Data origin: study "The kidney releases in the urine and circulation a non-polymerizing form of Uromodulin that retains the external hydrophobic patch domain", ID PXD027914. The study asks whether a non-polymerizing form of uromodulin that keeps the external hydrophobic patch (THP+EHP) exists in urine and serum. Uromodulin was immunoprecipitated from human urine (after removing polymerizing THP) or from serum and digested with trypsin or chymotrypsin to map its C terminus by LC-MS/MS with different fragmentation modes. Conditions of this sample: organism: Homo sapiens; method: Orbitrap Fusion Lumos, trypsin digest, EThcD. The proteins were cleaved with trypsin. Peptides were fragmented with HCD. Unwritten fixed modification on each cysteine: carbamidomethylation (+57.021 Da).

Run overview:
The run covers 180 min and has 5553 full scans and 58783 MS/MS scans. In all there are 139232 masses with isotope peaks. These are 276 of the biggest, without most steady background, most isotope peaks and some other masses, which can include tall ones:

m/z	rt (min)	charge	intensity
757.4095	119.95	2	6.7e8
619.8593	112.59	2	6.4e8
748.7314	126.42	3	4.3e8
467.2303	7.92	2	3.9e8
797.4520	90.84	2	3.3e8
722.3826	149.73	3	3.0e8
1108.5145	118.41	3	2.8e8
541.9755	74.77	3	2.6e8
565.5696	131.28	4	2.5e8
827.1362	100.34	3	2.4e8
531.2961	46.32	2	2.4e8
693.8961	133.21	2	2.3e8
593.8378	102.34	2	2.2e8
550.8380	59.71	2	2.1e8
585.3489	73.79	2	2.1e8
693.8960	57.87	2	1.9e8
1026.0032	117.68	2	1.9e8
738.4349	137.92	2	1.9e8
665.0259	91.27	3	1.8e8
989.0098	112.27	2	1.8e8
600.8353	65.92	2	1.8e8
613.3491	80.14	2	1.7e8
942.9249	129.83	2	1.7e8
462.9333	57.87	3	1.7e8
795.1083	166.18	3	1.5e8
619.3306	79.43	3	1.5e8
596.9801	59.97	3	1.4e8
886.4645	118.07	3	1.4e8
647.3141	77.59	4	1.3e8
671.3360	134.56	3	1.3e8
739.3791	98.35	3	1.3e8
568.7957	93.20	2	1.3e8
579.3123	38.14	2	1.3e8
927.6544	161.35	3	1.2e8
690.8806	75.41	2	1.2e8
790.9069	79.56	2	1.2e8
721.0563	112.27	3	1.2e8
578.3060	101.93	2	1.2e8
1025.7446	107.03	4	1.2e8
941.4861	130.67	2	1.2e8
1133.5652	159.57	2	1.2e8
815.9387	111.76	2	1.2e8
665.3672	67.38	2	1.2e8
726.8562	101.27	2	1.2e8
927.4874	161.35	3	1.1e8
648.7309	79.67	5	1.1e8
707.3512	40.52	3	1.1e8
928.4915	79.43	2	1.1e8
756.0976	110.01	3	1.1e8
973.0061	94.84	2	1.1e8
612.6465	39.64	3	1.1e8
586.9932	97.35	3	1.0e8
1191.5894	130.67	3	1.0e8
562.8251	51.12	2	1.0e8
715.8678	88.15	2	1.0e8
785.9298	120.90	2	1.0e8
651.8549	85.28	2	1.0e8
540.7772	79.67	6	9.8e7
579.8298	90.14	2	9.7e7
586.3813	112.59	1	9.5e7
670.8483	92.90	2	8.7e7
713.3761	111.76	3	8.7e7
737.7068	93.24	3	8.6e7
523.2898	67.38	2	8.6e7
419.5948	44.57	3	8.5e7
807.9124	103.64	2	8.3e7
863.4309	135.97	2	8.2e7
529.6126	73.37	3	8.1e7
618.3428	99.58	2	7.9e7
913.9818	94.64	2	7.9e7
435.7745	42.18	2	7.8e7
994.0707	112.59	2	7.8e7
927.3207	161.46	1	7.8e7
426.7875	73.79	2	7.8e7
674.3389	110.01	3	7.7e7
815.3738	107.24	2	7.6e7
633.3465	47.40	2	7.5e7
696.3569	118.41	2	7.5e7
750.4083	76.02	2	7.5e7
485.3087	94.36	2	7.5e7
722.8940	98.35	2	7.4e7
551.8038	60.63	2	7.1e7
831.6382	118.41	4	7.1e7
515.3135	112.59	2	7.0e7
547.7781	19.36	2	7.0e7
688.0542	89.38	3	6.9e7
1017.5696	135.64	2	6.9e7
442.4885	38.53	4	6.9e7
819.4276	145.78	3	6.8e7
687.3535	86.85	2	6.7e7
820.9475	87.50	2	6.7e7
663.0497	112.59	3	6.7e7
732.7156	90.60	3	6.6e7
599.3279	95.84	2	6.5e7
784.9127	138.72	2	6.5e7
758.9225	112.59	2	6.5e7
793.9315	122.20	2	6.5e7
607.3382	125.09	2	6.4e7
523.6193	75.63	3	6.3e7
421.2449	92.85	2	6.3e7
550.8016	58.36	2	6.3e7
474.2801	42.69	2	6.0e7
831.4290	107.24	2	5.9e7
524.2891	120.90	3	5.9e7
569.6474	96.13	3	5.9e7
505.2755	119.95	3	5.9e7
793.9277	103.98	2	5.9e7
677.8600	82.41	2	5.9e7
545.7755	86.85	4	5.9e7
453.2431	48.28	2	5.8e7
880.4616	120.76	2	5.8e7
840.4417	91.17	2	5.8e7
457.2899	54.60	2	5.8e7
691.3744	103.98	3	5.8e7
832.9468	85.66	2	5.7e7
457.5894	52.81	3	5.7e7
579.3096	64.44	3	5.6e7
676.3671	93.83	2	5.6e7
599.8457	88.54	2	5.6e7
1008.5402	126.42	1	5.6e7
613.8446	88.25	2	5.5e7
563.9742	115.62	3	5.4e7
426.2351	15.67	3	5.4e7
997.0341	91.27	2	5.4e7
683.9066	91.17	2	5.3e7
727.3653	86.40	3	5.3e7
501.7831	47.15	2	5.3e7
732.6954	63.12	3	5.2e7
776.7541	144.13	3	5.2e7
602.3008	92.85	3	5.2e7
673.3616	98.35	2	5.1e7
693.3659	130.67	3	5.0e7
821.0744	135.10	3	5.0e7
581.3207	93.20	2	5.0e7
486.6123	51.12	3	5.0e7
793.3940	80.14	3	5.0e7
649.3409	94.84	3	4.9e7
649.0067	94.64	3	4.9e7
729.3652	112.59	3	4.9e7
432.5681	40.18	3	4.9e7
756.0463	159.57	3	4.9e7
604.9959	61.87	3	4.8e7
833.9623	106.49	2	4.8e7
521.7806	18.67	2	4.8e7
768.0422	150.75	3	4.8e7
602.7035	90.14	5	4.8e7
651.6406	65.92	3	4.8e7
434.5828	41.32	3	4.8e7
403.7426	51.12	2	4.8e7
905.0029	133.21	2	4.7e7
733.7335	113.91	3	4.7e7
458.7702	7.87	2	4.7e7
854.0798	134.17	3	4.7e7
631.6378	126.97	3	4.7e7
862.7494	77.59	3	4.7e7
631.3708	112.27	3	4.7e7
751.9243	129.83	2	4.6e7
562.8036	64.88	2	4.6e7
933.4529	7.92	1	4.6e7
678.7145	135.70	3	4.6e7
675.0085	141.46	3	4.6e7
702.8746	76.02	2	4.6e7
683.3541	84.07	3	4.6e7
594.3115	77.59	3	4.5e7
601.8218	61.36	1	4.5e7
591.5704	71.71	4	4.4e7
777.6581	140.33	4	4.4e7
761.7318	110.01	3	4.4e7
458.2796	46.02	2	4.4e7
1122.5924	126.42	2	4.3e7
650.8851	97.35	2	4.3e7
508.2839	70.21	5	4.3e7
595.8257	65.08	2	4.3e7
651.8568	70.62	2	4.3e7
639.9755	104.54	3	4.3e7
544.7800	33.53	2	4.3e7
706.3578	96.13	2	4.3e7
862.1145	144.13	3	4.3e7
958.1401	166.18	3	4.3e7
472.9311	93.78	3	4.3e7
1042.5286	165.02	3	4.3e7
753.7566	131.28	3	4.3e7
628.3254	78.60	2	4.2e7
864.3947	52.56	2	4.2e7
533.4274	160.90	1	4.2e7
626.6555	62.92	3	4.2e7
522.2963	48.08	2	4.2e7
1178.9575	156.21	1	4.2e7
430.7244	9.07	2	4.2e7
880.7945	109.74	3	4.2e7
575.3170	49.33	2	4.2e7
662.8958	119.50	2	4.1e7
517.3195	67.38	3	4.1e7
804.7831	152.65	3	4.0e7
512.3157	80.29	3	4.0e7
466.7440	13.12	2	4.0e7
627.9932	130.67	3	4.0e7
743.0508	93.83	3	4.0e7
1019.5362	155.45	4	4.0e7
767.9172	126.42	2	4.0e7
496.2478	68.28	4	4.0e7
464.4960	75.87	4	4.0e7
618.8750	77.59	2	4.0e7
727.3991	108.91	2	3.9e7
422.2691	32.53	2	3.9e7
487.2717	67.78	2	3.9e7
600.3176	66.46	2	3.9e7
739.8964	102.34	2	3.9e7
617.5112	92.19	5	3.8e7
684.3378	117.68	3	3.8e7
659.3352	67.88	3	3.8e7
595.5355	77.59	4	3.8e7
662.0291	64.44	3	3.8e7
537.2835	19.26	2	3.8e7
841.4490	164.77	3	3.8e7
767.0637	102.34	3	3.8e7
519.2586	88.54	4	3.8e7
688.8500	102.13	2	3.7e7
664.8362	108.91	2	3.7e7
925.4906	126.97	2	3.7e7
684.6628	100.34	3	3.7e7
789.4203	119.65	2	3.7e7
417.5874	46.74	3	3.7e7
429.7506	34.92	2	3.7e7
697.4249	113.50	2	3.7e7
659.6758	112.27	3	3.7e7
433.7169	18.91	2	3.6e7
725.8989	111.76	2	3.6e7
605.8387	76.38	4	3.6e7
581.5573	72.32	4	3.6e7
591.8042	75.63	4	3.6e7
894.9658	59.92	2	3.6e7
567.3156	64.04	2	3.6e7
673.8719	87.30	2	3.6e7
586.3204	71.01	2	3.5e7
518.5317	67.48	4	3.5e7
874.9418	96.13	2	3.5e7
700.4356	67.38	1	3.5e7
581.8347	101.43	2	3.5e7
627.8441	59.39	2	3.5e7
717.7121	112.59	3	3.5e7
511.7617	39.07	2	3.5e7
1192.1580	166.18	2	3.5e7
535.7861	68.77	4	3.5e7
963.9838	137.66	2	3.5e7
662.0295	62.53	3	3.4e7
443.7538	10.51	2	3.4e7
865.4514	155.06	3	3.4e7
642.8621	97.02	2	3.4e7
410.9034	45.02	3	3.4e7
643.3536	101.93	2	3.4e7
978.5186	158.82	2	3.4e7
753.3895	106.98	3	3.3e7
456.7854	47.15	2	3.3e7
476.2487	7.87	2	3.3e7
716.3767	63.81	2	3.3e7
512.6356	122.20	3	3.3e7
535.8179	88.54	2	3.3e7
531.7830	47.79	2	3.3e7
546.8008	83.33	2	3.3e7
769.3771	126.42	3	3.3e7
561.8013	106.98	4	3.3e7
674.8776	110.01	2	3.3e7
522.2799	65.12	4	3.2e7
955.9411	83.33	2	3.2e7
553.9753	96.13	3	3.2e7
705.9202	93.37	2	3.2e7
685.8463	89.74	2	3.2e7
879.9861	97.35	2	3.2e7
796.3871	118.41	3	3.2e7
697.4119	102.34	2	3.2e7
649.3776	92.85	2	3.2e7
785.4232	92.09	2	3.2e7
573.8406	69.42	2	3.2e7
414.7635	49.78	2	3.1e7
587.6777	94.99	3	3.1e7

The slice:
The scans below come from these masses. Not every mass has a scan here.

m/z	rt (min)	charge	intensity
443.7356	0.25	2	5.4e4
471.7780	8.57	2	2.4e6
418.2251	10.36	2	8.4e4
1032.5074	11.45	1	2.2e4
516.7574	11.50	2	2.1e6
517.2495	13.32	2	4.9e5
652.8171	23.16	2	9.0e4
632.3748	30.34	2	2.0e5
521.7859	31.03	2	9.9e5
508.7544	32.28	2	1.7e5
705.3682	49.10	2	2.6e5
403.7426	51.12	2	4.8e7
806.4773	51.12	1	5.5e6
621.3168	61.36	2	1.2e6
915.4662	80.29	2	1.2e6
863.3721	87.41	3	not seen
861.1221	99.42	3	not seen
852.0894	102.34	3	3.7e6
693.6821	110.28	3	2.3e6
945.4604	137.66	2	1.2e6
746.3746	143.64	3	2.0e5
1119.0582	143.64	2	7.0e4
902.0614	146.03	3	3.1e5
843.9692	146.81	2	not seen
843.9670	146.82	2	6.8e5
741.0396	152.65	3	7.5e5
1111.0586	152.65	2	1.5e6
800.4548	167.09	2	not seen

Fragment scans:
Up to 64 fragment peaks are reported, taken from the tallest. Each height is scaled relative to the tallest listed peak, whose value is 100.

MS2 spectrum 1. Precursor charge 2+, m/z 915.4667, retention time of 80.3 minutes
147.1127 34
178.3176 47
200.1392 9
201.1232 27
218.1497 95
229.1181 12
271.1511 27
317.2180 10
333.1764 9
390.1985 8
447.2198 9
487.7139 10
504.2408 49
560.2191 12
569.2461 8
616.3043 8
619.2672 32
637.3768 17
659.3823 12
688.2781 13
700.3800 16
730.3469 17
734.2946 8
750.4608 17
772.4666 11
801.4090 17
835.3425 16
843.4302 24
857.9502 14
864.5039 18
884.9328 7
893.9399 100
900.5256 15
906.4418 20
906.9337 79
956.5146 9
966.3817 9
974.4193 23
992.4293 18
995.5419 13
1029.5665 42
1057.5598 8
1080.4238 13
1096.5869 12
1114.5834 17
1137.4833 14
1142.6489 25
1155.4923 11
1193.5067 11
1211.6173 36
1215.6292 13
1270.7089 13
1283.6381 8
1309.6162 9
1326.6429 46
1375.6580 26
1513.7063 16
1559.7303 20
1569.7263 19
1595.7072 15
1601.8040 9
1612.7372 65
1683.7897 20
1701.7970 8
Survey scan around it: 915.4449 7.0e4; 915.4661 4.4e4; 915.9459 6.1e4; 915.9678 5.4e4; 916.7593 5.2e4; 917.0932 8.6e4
Annotated peaks: [(147.1127, "y1"), (200.1392, "y2-H2O"), (201.1232, "a2"), (218.1497, "y2"), (229.1181, "b2"), (317.2180, "y3"), (560.2191, "b5"), (659.3823, "y6"), (688.2781, "b6"), (700.3800, "y12++"), (772.4666, "y7"), (801.4090, "y14++"), (857.9502, "y15++"), (900.5256, "y8"), (1029.5665, "y9"), (1142.6489, "y10"), (1270.7089, "y11"), (1513.7063, "b13"), (1601.8040, "y14")]
Best hit: DLSDEQIEQLRGEVAK
Assignment confidence: confident

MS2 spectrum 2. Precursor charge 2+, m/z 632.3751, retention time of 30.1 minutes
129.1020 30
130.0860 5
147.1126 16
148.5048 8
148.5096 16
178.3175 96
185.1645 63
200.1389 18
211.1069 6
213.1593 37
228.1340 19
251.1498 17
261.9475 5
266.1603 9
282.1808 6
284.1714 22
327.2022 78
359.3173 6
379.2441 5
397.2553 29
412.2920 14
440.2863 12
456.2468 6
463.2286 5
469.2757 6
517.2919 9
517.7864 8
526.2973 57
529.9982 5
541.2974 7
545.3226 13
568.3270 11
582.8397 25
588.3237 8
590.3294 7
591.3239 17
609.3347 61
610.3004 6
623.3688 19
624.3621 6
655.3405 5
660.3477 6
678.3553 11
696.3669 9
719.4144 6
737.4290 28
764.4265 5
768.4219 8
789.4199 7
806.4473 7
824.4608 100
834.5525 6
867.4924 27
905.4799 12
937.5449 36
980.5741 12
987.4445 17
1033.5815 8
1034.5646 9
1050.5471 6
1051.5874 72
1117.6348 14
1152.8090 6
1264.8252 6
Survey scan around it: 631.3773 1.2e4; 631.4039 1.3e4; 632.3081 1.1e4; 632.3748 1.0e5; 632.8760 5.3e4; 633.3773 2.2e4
Annotated peaks: [(129.1020, "y1-H2O"), (130.0860, "y1-NH3"), (147.1126, "y1"), (185.1645, "a2"), (200.1389, "internal LN-CO"), (213.1593, "b2"), (228.1340, "internal LN"), (251.1498, "internal LH"), (266.1603, "y2-H2O"), (284.1714, "y2"), (327.2022, "b3"), (379.2441, "y3-H2O"), (397.2553, "y3"), (412.2920, "a4"), (440.2863, "b4"), (463.2286, "internal PDLH"), (469.2757, "y8++"), (517.2919, "y9-H2O++"), (517.7864, "y9-NH3++"), (526.2973, "y9++"), (582.8397, "y10++"), (591.3239, "y5-H2O"), (609.3347, "y5"), (623.3688, "p-H2O++"), (719.4144, "y6-H2O"), (737.4290, "y6"), (806.4473, "y7-H2O"), (824.4608, "y7"), (867.4924, "b8"), (937.5449, "y8"), (980.5741, "b9"), (1033.5815, "y9-H2O"), (1034.5646, "y9-NH3"), (1051.5874, "y9"), (1117.6348, "b10")]
Best hit: VLNISKPDLHK
Assignment confidence: confident

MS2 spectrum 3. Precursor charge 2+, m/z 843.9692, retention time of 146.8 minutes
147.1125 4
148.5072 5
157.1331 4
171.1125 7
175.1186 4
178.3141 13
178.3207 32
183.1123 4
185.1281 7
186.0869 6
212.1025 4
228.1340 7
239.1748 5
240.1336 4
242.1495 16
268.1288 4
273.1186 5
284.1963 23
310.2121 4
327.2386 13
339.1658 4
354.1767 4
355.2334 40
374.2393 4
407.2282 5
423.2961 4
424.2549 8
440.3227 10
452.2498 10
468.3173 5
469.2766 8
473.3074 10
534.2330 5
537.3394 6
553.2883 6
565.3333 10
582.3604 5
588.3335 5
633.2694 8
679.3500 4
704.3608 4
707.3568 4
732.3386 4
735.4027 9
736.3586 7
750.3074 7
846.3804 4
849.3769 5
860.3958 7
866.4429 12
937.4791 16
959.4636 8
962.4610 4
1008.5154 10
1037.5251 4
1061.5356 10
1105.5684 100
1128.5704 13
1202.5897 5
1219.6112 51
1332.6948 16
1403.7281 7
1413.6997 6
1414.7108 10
Annotated peaks: [(147.1125, "y1"), (157.1331, "internal IA-CO"), (171.1125, "b2"), (185.1281, "internal IA"), (212.1025, "internal NP"), (228.1340, "internal IN"), (240.1336, "internal PAA"), (242.1495, "internal GIA"), (284.1963, "b3"), (327.2386, "a4"), (354.1767, "internal NPAA"), (355.2334, "b4"), (374.2393, "y3"), (440.3227, "a5"), (468.3173, "b5"), (473.3074, "y4"), (553.2883, "y10++"), (565.3333, "b6-NH3"), (582.3604, "b6"), (588.3335, "y5"), (633.2694, "internal PAAMFD"), (735.4027, "y6"), (866.4429, "y7"), (937.4791, "y8"), (1008.5154, "y9"), (1105.5684, "y10"), (1202.5897, "y11-NH3"), (1219.6112, "y11"), (1332.6948, "y12"), (1403.7281, "y13")]
Best hit: LGIAINPAAMFDVQVK
Assignment confidence: confident

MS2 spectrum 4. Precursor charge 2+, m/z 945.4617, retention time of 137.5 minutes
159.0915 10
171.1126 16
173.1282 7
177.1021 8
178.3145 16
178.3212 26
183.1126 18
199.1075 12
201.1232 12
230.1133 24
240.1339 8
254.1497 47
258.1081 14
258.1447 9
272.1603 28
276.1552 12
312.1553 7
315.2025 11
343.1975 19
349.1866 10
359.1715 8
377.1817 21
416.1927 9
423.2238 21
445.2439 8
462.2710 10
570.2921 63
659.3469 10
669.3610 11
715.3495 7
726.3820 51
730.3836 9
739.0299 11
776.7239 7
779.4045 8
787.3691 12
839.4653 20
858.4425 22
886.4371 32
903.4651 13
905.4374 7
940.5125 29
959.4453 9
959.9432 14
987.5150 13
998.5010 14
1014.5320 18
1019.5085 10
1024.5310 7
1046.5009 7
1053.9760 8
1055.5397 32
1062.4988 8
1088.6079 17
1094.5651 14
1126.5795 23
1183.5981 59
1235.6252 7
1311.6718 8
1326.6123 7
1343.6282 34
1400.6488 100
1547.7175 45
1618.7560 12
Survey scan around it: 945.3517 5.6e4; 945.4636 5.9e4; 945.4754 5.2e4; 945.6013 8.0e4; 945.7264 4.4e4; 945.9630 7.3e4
Annotated peaks: [(171.1126, "internal LG"), (173.1282, "a2"), (183.1126, "b2-H2O"), (201.1232, "b2"), (230.1133, "internal SAA"), (254.1497, "b3-H2O"), (258.1447, "y2-H2O"), (272.1603, "b3"), (276.1552, "y2"), (315.2025, "a4"), (343.1975, "b4"), (377.1817, "internal SAAF"), (423.2238, "y3"), (570.2921, "y4"), (669.3610, "y5"), (726.3820, "y6"), (839.4653, "y7"), (940.5125, "y8"), (1055.5397, "y9"), (1126.5795, "y10"), (1183.5981, "y11"), (1326.6123, "y12-NH3"), (1343.6282, "y12"), (1400.6488, "y13"), (1547.7175, "y14"), (1618.7560, "y15")]
Best hit: ISAAFGCGADTLGVFFEK
Assignment confidence: confident

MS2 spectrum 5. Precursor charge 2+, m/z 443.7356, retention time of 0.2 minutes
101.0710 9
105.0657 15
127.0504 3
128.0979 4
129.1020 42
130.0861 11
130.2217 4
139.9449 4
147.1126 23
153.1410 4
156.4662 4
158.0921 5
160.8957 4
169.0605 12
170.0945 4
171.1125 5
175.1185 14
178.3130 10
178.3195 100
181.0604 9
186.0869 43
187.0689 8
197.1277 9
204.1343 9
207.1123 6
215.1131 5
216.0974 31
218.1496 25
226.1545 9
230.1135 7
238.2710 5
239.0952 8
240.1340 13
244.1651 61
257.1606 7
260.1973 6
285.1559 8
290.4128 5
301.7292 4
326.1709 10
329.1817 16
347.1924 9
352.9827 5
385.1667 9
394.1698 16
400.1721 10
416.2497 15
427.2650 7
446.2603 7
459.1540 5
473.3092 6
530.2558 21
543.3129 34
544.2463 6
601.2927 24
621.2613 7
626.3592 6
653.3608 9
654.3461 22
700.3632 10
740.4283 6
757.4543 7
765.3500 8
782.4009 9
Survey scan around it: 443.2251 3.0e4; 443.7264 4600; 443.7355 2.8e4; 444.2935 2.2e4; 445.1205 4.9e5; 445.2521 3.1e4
Annotated peaks: [(101.0710, "immonium Q"), (129.1020, "y1-H2O"), (130.0861, "y1-NH3"), (147.1126, "y1"), (216.0974, "b2"), (218.1496, "y2"), (326.1709, "internal PVE"), (329.1817, "y3-H2O"), (347.1924, "y3"), (446.2603, "y4"), (543.3129, "y5"), (653.3608, "y6-H2O"), (654.3461, "y6-NH3"), (782.4009, "y7-NH3")]
Best hit: SQQPVEAK
Assignment confidence: probable

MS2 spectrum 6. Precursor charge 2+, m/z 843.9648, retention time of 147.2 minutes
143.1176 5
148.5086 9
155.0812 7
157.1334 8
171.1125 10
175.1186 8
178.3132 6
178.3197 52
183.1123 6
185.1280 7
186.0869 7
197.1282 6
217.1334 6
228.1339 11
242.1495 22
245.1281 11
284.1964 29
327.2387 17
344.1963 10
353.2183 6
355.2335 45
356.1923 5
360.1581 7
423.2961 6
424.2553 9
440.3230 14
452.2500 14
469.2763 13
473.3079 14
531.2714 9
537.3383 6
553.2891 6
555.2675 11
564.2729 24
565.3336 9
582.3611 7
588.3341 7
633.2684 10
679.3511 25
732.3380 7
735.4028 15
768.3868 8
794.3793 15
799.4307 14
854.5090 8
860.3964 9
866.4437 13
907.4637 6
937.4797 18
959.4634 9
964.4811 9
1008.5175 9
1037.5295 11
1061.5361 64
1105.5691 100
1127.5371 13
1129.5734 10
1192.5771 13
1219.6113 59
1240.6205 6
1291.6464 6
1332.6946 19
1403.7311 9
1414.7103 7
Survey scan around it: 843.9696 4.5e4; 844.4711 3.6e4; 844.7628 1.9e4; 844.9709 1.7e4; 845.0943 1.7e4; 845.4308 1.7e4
The same precursor as scan 3 and at about the same time. Recurring here: that scan's y7, y8, y9, y10, y10++, y11, y12 and y13.
Annotated peaks: [(143.1176, "a2"), (171.1125, "b2"), (242.1495, "internal GIA"), (284.1964, "b3"), (327.2387, "a4"), (355.2335, "b4"), (473.3079, "y4"), (553.2891, "y10++"), (565.3336, "b6-NH3"), (582.3611, "b6"), (588.3341, "y5"), (633.2684, "internal PAAMFD"), (735.4028, "y6"), (866.4437, "y7"), (937.4797, "y8"), (1008.5175, "y9"), (1105.5691, "y10"), (1219.6113, "y11"), (1332.6946, "y12"), (1403.7311, "y13")]
Best hit: LGIAINPAAMFDVQVK
Assignment confidence: confident

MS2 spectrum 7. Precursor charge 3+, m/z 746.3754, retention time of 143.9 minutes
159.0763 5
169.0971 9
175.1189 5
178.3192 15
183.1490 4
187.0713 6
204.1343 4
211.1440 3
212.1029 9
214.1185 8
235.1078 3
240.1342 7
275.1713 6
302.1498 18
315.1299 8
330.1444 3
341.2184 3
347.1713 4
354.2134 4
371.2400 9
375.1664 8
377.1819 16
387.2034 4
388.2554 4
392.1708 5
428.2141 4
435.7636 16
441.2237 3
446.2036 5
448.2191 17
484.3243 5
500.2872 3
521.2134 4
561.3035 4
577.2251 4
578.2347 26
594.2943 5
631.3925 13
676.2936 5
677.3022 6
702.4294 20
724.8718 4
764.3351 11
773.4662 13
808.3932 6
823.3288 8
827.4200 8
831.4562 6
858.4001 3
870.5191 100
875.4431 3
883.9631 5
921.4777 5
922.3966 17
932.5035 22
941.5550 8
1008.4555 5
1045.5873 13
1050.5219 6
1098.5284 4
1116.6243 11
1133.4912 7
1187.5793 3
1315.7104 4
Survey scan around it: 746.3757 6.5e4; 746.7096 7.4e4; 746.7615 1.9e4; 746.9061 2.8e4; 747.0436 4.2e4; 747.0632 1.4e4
Annotated peaks: [(159.0763, "a2"), (169.0971, "internal AP"), (175.1189, "y1"), (183.1490, "internal IP-CO"), (187.0713, "b2"), (211.1440, "internal IP"), (212.1029, "internal PN"), (235.1078, "internal YA"), (240.1342, "internal APA"), (354.2134, "y3-NH3"), (371.2400, "y3"), (375.1664, "internal QVM(ox)"), (387.2034, "internal PAAF"), (435.7636, "y8++"), (446.2036, "internal PNYA"), (484.3243, "y4"), (500.2872, "internal PAAFI"), (577.2251, "b5"), (631.3925, "y5"), (676.2936, "b6"), (702.4294, "y6"), (773.4662, "y7"), (823.3288, "b7"), (858.4001, "b8-CH4SO"), (870.5191, "y8"), (922.3966, "b8"), (941.5550, "y9"), (1133.4912, "b10"), (1315.7104, "y12")]
Best hit: ADFDQVM(ox)VPNYAPAAFIPVR
Assignment confidence: confident

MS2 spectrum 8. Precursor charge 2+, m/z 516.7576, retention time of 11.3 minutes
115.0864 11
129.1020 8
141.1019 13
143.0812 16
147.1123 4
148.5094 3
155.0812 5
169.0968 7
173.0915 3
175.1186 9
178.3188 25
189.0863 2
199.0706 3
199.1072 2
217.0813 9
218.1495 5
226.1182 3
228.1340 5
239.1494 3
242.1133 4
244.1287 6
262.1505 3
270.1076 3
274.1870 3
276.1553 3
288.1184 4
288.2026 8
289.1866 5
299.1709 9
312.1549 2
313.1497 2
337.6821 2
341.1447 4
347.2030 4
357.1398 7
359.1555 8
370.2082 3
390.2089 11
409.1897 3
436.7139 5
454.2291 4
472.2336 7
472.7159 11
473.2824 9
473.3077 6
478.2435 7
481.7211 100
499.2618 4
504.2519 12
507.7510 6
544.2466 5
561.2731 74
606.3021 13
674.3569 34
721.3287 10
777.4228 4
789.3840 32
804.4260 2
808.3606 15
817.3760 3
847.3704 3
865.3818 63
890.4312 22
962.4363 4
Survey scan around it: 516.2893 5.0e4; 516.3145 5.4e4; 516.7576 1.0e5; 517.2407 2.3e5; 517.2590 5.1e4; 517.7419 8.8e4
Annotated peaks: [(115.0864, "a2"), (143.0812, "b2"), (155.0812, "internal AT-H2O"), (173.0915, "internal AT"), (175.1186, "y1"), (189.0863, "internal TD-CO"), (199.0706, "internal TD-H2O"), (217.0813, "internal TD"), (226.1182, "b3-H2O"), (244.1287, "b3"), (262.1505, "y2"), (270.1076, "internal ATD-H2O"), (288.1184, "internal ATD"), (337.6821, "y7++"), (341.1447, "b4-H2O"), (359.1555, "b4"), (390.2089, "y4"), (436.7139, "y9-H2O++"), (454.2291, "b5-H2O"), (504.2519, "y5"), (507.7510, "p-H2O++"), (544.2466, "y6-NH3"), (561.2731, "y6"), (674.3569, "y7"), (789.3840, "y8"), (890.4312, "y9")]
Best hit: AATDLGNGASR
Assignment confidence: confident
Apparently also in the isolation window: APGSDQMTAR, 2+, precursor 517.24. Ions: b2 169.0968, b4 313.1497, y3 347.2030, y4 478.2435, y5 606.3021, y6 721.3287, y7 808.3606, y8 865.3818, y9 962.4363

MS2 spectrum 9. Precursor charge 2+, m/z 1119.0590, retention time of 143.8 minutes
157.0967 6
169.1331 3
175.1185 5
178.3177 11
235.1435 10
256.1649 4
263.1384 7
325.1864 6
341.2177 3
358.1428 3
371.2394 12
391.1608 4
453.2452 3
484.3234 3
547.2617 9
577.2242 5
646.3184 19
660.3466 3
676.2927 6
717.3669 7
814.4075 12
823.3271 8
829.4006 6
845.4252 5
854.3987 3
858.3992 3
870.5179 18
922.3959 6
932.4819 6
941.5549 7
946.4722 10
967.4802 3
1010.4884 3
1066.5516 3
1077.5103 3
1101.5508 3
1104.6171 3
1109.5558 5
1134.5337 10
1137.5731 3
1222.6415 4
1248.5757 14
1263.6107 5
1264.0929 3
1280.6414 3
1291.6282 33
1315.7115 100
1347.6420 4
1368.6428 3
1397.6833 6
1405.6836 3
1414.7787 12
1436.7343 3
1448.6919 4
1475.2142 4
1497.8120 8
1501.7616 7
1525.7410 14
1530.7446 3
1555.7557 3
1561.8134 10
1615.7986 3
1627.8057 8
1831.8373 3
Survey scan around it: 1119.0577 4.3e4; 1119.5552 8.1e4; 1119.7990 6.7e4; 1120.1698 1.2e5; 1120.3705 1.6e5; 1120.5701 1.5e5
The same neutral mass as scan 7, at another charge and at about the same time. The peaks in common include scan 7's b7, b8, y1, y3, y4, y8, y9 and y12.
Annotated peaks: [(175.1185, "y1"), (371.2394, "y3"), (391.1608, "internal FDQ"), (484.3234, "y4"), (577.2242, "b5"), (676.2927, "b6"), (823.3271, "b7"), (858.3992, "b8-CH4SO"), (870.5179, "y8"), (922.3959, "b8"), (941.5549, "y9"), (1104.6171, "y10"), (1315.7115, "y12"), (1414.7787, "y13"), (1497.8120, "y14-CH4SO"), (1561.8134, "y14")]
Best hit: ADFDQVM(ox)VPNYAPAAFIPVR
Assignment confidence: confident

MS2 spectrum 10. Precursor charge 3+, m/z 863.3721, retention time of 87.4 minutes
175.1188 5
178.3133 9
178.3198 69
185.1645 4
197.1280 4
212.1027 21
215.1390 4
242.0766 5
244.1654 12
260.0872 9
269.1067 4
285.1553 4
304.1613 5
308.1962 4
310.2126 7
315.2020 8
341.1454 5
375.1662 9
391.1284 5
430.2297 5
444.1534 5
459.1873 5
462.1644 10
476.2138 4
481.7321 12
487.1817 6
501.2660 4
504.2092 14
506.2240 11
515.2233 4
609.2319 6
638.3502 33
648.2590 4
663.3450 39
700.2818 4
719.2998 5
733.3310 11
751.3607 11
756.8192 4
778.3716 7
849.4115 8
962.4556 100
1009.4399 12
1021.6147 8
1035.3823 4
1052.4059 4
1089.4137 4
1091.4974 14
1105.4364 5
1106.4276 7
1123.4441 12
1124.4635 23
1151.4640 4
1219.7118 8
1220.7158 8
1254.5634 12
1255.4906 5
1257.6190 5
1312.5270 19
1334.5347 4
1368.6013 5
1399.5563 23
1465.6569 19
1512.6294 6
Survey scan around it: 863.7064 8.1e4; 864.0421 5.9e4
Annotated peaks: [(212.1027, "internal PN"), (242.0766, "b3-H2O"), (244.1654, "y2"), (260.0872, "b3"), (315.2020, "y3"), (341.1454, "internal EPN"), (375.1662, "internal PNY"), (391.1284, "b4"), (430.2297, "y4"), (444.1534, "b5-H2O"), (462.1644, "b5"), (481.7321, "y9++"), (501.2660, "y5"), (504.2092, "internal PNYE"), (609.2319, "b6"), (648.2590, "internal PNSYAD"), (733.3310, "y13++"), (751.3607, "y7"), (962.4556, "y9"), (1035.3823, "b12-NH3"), (1052.4059, "b12"), (1091.4974, "y10"), (1105.4364, "b13-H2O"), (1106.4276, "b13-NH3"), (1123.4441, "b13"), (1254.5634, "y11"), (1334.5347, "b15"), (1368.6013, "y12"), (1465.6569, "y13")]
Best hit: DGSMAFGSNGGAAPNYEPNSYADAPK
Assignment confidence: confident

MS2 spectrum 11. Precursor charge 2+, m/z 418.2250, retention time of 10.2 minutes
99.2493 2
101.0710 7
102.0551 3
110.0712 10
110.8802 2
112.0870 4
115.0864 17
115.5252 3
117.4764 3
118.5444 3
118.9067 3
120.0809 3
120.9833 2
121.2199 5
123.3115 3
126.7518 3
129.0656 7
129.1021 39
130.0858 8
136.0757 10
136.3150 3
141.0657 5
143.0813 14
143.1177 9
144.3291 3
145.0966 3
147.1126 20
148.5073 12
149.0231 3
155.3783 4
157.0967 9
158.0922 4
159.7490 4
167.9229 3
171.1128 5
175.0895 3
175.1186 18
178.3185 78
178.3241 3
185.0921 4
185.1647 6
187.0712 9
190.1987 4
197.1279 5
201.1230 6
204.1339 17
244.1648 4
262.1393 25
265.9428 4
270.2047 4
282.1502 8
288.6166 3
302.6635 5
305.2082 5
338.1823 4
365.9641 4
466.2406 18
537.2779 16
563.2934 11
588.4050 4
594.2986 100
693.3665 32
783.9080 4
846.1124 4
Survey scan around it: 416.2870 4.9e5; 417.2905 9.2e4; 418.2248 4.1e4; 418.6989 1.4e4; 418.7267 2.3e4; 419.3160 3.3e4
Annotated peaks: [(101.0710, "immonium Q"), (112.0870, "immonium R-NH3"), (115.0864, "a2"), (136.0757, "immonium Y"), (143.0813, "b2"), (158.0922, "y1-NH3"), (175.1186, "y1"), (338.1823, "y2"), (466.2406, "y3"), (537.2779, "y4"), (594.2986, "y5"), (693.3665, "y6")]
Best hit: AAVGAQYR
Assignment confidence: confident

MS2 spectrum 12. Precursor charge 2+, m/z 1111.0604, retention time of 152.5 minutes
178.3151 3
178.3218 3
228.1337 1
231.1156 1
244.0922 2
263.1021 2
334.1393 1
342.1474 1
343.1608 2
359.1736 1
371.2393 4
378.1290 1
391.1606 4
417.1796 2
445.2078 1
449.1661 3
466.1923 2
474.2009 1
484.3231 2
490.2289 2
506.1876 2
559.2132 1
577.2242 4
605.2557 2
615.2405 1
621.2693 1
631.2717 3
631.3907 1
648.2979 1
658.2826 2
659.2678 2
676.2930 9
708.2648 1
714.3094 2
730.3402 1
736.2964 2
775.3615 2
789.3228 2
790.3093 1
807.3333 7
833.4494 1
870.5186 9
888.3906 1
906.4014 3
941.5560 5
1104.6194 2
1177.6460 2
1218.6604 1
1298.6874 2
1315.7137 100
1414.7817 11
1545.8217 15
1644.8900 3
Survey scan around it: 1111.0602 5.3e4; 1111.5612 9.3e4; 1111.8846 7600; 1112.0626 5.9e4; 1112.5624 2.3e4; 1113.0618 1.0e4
Against scan 9, this peptide measures about 16.00 Da lighter. The peaks in common include scan 9's b6, y3, y4, y8, y9, y10, y12 and y13. Shifted by that mass: that scan's b7 to 807.3333, b8 to 906.4014, y14 to 1545.8217.
Annotated peaks: [(228.1337, "internal QV"), (231.1156, "internal VM"), (244.0922, "internal DQ"), (263.1021, "internal DF"), (334.1393, "b3"), (343.1608, "internal DQV"), (359.1736, "internal QVM"), (371.2393, "y3"), (378.1290, "internal DFD"), (391.1606, "internal FDQ"), (449.1661, "b4"), (474.2009, "internal DQVM"), (484.3231, "y4"), (490.2289, "internal FDQV"), (506.1876, "internal DFDQ"), (559.2132, "b5-H2O"), (577.2242, "b5"), (631.3907, "y5"), (648.2979, "a6"), (658.2826, "b6-H2O"), (659.2678, "b6-NH3"), (676.2930, "b6"), (789.3228, "b7-H2O"), (790.3093, "b7-NH3"), (807.3333, "b7"), (870.5186, "y8"), (888.3906, "b8-H2O"), (906.4014, "b8"), (941.5560, "y9"), (1104.6194, "y10"), (1218.6604, "y11"), (1298.6874, "y12-NH3"), (1315.7137, "y12"), (1414.7817, "y13"), (1545.8217, "y14"), (1644.8900, "y15")]
Best hit: ADFDQVMVPNYAPAAFIPVR
Assignment confidence: confident

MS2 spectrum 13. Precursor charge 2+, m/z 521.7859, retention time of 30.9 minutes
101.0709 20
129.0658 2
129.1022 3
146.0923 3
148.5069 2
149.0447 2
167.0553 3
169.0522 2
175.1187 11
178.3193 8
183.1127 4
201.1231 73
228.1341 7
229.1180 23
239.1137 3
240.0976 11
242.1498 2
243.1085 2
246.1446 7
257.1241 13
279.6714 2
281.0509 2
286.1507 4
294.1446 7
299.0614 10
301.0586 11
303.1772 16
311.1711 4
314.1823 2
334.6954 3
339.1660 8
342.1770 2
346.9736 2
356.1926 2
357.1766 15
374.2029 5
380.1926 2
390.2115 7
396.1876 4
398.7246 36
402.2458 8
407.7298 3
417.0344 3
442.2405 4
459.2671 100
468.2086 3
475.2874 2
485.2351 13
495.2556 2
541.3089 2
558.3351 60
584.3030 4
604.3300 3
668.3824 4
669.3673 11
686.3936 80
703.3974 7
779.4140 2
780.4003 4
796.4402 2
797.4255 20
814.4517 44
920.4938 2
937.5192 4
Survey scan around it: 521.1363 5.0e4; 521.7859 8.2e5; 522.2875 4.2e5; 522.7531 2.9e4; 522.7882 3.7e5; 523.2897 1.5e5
Annotated peaks: [(101.0709, "immonium Q"), (175.1187, "y1"), (201.1231, "a2"), (228.1341, "internal QV"), (229.1180, "b2"), (242.1498, "internal LQ"), (257.1241, "internal QQ"), (279.6714, "y5++"), (286.1507, "y2-NH3"), (303.1772, "y2"), (339.1660, "b3-H2O"), (356.1926, "internal QQV"), (357.1766, "b3"), (402.2458, "y3"), (407.7298, "y7++"), (442.2405, "y4-NH3"), (459.2671, "y4"), (468.2086, "b4-NH3"), (485.2351, "b4"), (541.3089, "y5-NH3"), (558.3351, "y5"), (584.3030, "b5"), (669.3673, "y6-NH3"), (686.3936, "y6"), (797.4255, "y7-NH3"), (814.4517, "y7")]
Best hit: DLQQVGVQR
Assignment confidence: confident

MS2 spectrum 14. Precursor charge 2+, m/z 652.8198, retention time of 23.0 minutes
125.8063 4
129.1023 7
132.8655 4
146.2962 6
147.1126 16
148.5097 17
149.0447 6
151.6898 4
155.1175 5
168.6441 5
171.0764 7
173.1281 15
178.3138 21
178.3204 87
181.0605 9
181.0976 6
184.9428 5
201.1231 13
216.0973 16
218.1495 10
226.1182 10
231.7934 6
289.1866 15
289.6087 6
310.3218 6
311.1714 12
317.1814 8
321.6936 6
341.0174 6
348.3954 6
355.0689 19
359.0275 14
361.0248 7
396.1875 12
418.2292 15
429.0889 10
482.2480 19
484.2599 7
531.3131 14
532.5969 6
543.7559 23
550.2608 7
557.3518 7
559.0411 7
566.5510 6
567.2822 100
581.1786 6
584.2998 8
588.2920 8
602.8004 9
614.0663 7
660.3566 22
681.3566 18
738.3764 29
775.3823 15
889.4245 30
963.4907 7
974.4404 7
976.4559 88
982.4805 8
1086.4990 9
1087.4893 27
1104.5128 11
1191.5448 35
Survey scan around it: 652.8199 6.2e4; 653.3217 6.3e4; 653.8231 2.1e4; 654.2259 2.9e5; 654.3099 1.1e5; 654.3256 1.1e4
Annotated peaks: [(129.1023, "y1-H2O"), (147.1126, "y1"), (173.1281, "a2"), (201.1231, "b2"), (218.1495, "y2"), (289.1866, "y3"), (311.1714, "b3-H2O"), (418.2292, "y4"), (531.3131, "y5"), (543.7559, "y10-H2O++"), (660.3566, "y6"), (775.3823, "y7"), (889.4245, "y8"), (976.4559, "y9"), (1086.4990, "y10-H2O"), (1087.4893, "b10"), (1104.5128, "y10"), (1191.5448, "y11")]
Best hit: LSQSNDELEAAK
Assignment confidence: confident

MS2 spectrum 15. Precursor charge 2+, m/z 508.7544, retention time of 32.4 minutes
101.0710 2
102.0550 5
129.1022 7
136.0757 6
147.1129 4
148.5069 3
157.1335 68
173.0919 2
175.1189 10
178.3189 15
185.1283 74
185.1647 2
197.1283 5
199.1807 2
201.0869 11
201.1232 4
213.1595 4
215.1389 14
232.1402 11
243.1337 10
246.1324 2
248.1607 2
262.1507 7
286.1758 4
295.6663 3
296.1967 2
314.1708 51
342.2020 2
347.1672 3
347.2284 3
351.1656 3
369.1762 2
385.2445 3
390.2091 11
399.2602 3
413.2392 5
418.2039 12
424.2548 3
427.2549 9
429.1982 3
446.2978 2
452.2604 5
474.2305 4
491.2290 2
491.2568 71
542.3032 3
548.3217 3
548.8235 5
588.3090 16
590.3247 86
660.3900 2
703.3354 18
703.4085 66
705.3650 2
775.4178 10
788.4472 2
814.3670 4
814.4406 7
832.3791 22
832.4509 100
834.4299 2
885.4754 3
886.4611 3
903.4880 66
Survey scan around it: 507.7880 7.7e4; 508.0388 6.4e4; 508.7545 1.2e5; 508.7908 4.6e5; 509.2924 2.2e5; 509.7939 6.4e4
Annotated peaks: [(102.0550, "immonium E"), (157.1335, "a2"), (175.1189, "y1"), (185.1283, "b2"), (232.1402, "y2"), (286.1758, "a3"), (314.1708, "b3"), (347.1672, "y3"), (418.2039, "y4"), (429.1982, "b4"), (588.3090, "y6"), (703.3354, "y7"), (814.3670, "y8-H2O"), (832.3791, "y8")]
Best hit: ALEDGIADGR
Assignment confidence: confident
Apparently also in the isolation window: IAELVTQSR, 2+, precursor 508.79. Ions: y2 262.1507, y3 390.2091, b4 427.2549, y4 491.2568, y5 590.3247, y6 703.4085, y7 832.4509, y8 903.4880

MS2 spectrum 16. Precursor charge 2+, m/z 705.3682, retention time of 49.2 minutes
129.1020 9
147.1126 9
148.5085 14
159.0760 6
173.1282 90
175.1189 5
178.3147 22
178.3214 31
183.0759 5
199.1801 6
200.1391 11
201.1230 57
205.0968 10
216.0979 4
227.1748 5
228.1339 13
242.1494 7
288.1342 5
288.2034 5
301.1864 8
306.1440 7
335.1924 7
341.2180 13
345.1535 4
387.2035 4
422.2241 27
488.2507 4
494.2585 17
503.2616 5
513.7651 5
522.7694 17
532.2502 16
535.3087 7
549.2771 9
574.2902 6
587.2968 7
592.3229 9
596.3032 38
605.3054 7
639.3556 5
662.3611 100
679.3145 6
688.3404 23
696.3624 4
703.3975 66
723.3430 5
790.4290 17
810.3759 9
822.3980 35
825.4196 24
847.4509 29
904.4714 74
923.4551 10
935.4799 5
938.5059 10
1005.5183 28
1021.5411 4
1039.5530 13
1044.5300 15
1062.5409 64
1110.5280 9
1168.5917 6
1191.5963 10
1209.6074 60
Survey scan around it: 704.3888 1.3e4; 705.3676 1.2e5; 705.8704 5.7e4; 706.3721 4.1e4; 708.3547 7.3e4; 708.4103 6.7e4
Annotated peaks: [(129.1020, "y1-H2O"), (147.1126, "y1"), (159.0760, "internal GT"), (173.1282, "a2"), (201.1230, "b2"), (205.0968, "internal FG"), (216.0979, "internal GTG"), (288.1342, "internal FGT-H2O"), (306.1440, "internal FGT"), (335.1924, "y3"), (387.2035, "b4-H2O"), (422.2241, "y4"), (488.2507, "b5-H2O"), (494.2585, "y11-H2O++"), (503.2616, "y11++"), (522.7694, "y12-H2O++"), (535.3087, "y5"), (596.3032, "y13-H2O++"), (605.3054, "y13++"), (696.3624, "p-H2O++"), (703.3975, "y7"), (790.4290, "y8"), (847.4509, "y9"), (904.4714, "y10"), (1005.5183, "y11"), (1044.5300, "y12-H2O"), (1062.5409, "y12"), (1191.5963, "y13-H2O"), (1209.6074, "y13")]
Best hit: TVFGTGGSPAISSTK
Assignment confidence: confident

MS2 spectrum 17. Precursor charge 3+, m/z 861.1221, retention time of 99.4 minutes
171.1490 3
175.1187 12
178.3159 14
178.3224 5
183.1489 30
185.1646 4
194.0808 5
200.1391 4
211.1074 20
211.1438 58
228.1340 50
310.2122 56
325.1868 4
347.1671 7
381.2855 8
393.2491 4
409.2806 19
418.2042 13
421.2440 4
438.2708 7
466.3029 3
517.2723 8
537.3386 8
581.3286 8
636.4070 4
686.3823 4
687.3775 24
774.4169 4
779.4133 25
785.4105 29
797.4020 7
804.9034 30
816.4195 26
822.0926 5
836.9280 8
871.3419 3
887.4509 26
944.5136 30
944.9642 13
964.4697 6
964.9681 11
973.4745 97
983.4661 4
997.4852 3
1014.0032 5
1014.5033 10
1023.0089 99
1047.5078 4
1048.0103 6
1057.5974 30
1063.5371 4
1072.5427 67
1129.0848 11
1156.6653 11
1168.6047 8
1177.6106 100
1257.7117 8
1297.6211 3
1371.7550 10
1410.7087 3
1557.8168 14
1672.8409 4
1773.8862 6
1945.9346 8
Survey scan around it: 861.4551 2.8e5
Annotated peaks: [(175.1187, "y1"), (183.1489, "internal PL-CO"), (200.1391, "a2"), (211.1074, "b2-NH3"), (211.1438, "internal PL"), (228.1340, "b2"), (310.2122, "internal PLV"), (325.1868, "b3"), (347.1671, "y3"), (418.2042, "y4"), (421.2440, "b4-NH3"), (438.2708, "b4"), (517.2723, "y5"), (537.3386, "b5"), (686.3823, "y13++"), (687.3775, "y7"), (785.4105, "y23+++"), (816.4195, "y8"), (944.5136, "y9"), (1014.0032, "y20-H2O++"), (1014.5033, "y20-NH3++"), (1023.0089, "y20++"), (1057.5974, "y10"), (1063.5371, "y21-H2O++"), (1072.5427, "y21++"), (1129.0848, "y22++"), (1156.6653, "y11"), (1168.6047, "y23-H2O++"), (1177.6106, "y23++"), (1257.7117, "y12"), (1371.7550, "y13")]
Best hit: VQPLVIGDTDGDNTVIKEGLVAGDR
Assignment confidence: possible
Not ruled out: VQPLVLGDTDGDNTVIKEGLVAGDR - possible
These differ only by I and L, which have the same mass.

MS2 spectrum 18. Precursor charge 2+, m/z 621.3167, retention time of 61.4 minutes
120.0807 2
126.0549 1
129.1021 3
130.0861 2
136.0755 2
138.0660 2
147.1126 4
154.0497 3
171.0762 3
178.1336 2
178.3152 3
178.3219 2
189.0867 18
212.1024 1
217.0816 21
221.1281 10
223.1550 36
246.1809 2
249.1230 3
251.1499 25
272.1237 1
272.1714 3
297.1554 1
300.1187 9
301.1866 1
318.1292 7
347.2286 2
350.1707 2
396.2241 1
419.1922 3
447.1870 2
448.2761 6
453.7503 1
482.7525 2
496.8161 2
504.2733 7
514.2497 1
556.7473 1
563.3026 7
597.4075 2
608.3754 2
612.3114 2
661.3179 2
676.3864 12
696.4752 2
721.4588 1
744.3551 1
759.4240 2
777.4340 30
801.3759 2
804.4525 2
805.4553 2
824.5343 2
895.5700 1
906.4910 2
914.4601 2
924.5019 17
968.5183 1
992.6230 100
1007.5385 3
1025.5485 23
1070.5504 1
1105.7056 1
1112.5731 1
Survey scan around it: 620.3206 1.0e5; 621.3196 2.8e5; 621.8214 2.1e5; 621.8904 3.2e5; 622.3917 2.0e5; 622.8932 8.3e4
Annotated peaks: [(120.0807, "immonium F"), (129.1021, "y1-H2O"), (130.0861, "y1-NH3"), (147.1126, "y1"), (189.0867, "a2"), (217.0816, "b2"), (221.1281, "internal TF-CO"), (246.1809, "y2"), (249.1230, "internal TF"), (300.1187, "b3-H2O"), (318.1292, "b3"), (347.2286, "y3"), (350.1707, "internal TFT"), (447.1870, "b4-H2O"), (448.2761, "y4"), (453.7503, "y8-H2O++"), (504.2733, "y9-H2O++"), (563.3026, "y5"), (612.3114, "p-H2O++"), (661.3179, "b6-H2O"), (676.3864, "y6"), (759.4240, "y7-H2O"), (777.4340, "y7"), (906.4910, "y8-H2O"), (924.5019, "y8"), (1007.5385, "y9-H2O"), (1025.5485, "y9")]
Best hit: SETFTLDTTVK
Assignment confidence: confident
Apparently also in the isolation window: HIPAQVVLIPR, 2+, precursor 621.89. Ions: b2 251.1499, y2 272.1714, y5 597.4075, y6 696.4752, y7 824.5343, y8 895.5700, y9 992.6230, y10 1105.7056

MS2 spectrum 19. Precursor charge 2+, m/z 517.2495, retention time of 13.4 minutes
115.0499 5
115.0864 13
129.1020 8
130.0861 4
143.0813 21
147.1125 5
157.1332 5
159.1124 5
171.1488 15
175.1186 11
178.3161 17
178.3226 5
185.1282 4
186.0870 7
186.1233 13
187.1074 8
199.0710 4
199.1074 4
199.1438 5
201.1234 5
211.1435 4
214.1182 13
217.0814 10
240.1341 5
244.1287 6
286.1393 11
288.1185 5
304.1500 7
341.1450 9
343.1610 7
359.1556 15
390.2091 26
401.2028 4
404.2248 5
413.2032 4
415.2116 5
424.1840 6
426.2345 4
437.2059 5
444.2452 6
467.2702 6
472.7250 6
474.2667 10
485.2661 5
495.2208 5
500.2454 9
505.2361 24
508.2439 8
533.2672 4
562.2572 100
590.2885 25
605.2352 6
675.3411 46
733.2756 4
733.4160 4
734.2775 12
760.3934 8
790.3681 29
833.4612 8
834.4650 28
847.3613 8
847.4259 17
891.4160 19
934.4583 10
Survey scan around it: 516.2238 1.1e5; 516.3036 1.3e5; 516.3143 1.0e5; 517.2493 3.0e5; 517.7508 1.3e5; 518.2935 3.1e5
Against scan 8, the neutral mass is about 0.98 Da heavier. Recurring here: that scan's b2, b3, b4, y1 and y4. Shifted by that mass: that scan's y5 to 505.2361, y6 to 562.2572, y7 to 675.3411, y8 to 790.3681, y9 to 891.4160.
Annotated peaks: [(115.0864, "a2"), (143.0813, "b2"), (175.1186, "y1"), (199.0710, "internal TD-H2O"), (217.0814, "internal TD"), (244.1287, "b3"), (286.1393, "internal DLG"), (288.1185, "internal ATD"), (341.1450, "b4-H2O"), (343.1610, "internal LGN(deam)G"), (359.1556, "b4"), (390.2091, "y4"), (401.2028, "internal ATDL"), (437.2059, "y9-H2O++"), (472.7250, "y10-H2O++"), (505.2361, "y5"), (508.2439, "p-H2O++"), (562.2572, "y6"), (675.3411, "y7"), (790.3681, "y8"), (891.4160, "y9")]
Best hit: AATDLGN(deam)GASR
Assignment confidence: confident

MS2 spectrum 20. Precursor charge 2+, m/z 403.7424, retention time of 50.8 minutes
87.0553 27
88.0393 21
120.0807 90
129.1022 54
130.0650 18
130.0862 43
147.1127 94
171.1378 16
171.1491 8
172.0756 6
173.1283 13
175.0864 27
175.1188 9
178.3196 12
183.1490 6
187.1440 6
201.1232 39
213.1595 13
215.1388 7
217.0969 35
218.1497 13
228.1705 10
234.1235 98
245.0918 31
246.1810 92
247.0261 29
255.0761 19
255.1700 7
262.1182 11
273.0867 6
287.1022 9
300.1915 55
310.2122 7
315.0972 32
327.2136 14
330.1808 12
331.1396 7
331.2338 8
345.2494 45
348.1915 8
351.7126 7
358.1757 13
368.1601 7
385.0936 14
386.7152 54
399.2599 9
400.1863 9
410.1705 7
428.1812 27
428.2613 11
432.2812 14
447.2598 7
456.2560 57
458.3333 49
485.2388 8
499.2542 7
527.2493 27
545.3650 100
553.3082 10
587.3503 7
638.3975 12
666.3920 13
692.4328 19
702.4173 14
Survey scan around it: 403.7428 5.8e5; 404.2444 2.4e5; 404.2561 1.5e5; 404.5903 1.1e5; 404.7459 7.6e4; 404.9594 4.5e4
Annotated peaks: [(87.0553, "a1"), (120.0807, "immonium F"), (129.1022, "y1-H2O"), (130.0862, "y1-NH3"), (147.1127, "y1"), (173.1283, "internal SL-CO"), (201.1232, "internal SL"), (213.1595, "internal LV"), (228.1705, "y2-H2O"), (234.1235, "a2"), (245.0918, "b2-NH3"), (246.1810, "y2"), (262.1182, "b2"), (300.1915, "internal SLV"), (330.1808, "internal FSL-H2O"), (331.1396, "b3-H2O"), (345.2494, "y3"), (348.1915, "internal FSL"), (399.2599, "internal SLVV"), (447.2598, "internal FSLV"), (458.3333, "y4"), (545.3650, "y5"), (692.4328, "y6")]
Best hit: NFSLVVK
Assignment confidence: confident
Apparently also in the isolation window: RVAEPLITLAK, 3+, precursor 404.26. Ions: y2 218.1497, b3 327.2136, y3 331.2338, y4 432.2812, b4 456.2560, b5 553.3082, b6 666.3920

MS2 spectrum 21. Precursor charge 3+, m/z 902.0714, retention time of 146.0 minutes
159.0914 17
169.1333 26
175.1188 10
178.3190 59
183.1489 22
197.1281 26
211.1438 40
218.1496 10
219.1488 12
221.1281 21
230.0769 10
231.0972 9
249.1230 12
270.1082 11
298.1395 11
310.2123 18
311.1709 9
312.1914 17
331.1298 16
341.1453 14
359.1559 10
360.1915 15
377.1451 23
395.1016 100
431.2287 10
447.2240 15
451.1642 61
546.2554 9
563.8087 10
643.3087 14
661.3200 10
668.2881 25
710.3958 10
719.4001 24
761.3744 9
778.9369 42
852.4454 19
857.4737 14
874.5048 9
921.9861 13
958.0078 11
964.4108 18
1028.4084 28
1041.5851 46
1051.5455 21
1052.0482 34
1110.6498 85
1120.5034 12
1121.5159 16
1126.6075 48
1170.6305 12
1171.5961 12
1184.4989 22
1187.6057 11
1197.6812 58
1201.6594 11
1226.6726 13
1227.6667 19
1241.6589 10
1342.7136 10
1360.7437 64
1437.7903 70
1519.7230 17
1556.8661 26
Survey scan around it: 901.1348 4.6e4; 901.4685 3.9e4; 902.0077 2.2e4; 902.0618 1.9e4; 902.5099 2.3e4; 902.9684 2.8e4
Annotated peaks: [(159.0914, "immonium W"), (175.1188, "y1"), (230.0769, "b2"), (377.1451, "b3"), (964.4108, "y8-CH4SO"), (1028.4084, "y8"), (1120.5034, "y10-CH4SO"), (1121.5159, "y10-CH4SO isotope"), (1184.4989, "y10")]
Best hit: NDFVNPVFSDPTWGVSDQDM(ox)FNR via the M+1 peak
Assignment confidence: possible

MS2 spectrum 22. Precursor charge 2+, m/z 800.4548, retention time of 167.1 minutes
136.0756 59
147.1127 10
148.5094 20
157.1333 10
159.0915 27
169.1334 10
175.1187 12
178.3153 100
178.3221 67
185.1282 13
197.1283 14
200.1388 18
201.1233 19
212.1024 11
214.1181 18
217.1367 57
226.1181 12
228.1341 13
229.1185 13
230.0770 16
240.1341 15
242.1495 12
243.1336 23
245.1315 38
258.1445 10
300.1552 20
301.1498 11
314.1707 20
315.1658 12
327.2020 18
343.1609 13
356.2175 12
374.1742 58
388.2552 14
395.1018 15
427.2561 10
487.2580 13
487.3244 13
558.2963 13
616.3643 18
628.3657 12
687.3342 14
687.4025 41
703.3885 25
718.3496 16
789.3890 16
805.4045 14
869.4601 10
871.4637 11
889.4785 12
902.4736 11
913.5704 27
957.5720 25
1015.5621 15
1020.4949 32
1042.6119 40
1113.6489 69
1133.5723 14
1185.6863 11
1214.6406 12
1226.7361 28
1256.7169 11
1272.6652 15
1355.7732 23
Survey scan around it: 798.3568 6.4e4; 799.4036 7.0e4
Annotated peaks: [(147.1127, "y1"), (217.1367, "a2"), (245.1315, "b2"), (258.1445, "y2-NH3"), (300.1552, "internal AEV"), (314.1707, "internal ELA"), (356.2175, "internal LEL"), (374.1742, "b3"), (388.2552, "y3"), (427.2561, "internal LELA"), (487.2580, "b4"), (487.3244, "y4"), (558.2963, "b5"), (616.3643, "y5"), (687.3342, "b6"), (687.4025, "y6"), (913.5704, "y8"), (1042.6119, "y9"), (1113.6489, "y10"), (1226.7361, "y11"), (1355.7732, "y12")]
Best hit: MLELAELLAEVLQK
Assignment confidence: confident

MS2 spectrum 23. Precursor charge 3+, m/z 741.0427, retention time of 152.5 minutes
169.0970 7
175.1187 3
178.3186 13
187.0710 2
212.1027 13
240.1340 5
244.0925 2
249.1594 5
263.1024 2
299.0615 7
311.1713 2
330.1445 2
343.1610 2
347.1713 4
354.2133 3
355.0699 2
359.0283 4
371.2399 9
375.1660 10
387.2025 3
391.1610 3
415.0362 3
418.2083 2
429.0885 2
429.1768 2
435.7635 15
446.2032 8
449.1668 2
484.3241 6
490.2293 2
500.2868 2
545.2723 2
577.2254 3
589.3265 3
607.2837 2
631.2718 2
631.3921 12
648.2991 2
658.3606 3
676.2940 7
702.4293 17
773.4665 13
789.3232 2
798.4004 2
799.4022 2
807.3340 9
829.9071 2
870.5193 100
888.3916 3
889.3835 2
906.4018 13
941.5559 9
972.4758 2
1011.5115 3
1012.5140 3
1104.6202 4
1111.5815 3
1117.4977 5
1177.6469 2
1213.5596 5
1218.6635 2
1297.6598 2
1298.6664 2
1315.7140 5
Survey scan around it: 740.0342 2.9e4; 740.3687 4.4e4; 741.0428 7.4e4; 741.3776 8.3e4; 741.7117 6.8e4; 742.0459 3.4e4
Same neutral mass as scan 12, at another charge and at about the same time. Shared peaks include that scan's y3, y4, y5, y8, y9, y10, y11 and y12.
Annotated peaks: [(169.0970, "internal AP"), (175.1187, "y1"), (187.0710, "b2"), (212.1027, "internal PN"), (240.1340, "internal APA"), (244.0925, "internal DQ"), (263.1024, "internal DF"), (311.1713, "internal VPN"), (343.1610, "internal DQV"), (354.2133, "y3-NH3"), (371.2399, "y3"), (375.1660, "internal PNY"), (387.2025, "internal PAAF"), (391.1610, "internal FDQ"), (435.7635, "y8++"), (446.2032, "internal PNYA"), (449.1668, "b4"), (484.3241, "y4"), (490.2293, "internal FDQV"), (500.2868, "internal PAAFI"), (577.2254, "b5"), (631.3921, "y5"), (648.2991, "a6"), (658.3606, "y12++"), (676.2940, "b6"), (702.4293, "y6"), (773.4665, "y7"), (789.3232, "b7-H2O"), (807.3340, "b7"), (870.5193, "y8"), (888.3916, "b8-H2O"), (889.3835, "b8-NH3"), (906.4018, "b8"), (941.5559, "y9"), (1104.6202, "y10"), (1117.4977, "b10"), (1218.6635, "y11"), (1315.7140, "y12")]
Best hit: ADFDQVMVPNYAPAAFIPVR
Assignment confidence: confident

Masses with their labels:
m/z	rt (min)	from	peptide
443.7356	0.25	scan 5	SQQPVEAK
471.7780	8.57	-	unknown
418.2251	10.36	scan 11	AAVGAQYR
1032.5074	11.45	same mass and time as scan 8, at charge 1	AATDLGNGASR
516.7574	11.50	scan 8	AATDLGNGASR
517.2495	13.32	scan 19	AATDLGN(deam)GASR
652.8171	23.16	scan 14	LSQSNDELEAAK
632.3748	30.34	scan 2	VLNISKPDLHK
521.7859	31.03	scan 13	DLQQVGVQR
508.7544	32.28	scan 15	ALEDGIADGR
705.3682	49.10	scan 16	TVFGTGGSPAISSTK
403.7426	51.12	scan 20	NFSLVVK
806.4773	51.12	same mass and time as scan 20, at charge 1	NFSLVVK
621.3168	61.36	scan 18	SETFTLDTTVK
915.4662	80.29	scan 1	DLSDEQIEQLRGEVAK
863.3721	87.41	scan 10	DGSMAFGSNGGAAPNYEPNSYADAPK
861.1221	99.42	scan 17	VQPLVIGDTDGDNTVIKEGLVAGDR (I or L uncertain)
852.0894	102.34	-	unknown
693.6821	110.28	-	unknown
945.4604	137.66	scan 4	ISAAFGCGADTLGVFFEK
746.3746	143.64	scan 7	ADFDQVM(ox)VPNYAPAAFIPVR
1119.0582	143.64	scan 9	ADFDQVM(ox)VPNYAPAAFIPVR
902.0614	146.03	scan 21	NDFVNPVFSDPTWGVSDQDM(ox)FNR via the M+1 peak (only a guess)
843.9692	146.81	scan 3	LGIAINPAAMFDVQVK
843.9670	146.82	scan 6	LGIAINPAAMFDVQVK
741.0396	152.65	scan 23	ADFDQVMVPNYAPAAFIPVR
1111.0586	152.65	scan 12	ADFDQVMVPNYAPAAFIPVR
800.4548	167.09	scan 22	MLELAELLAEVLQK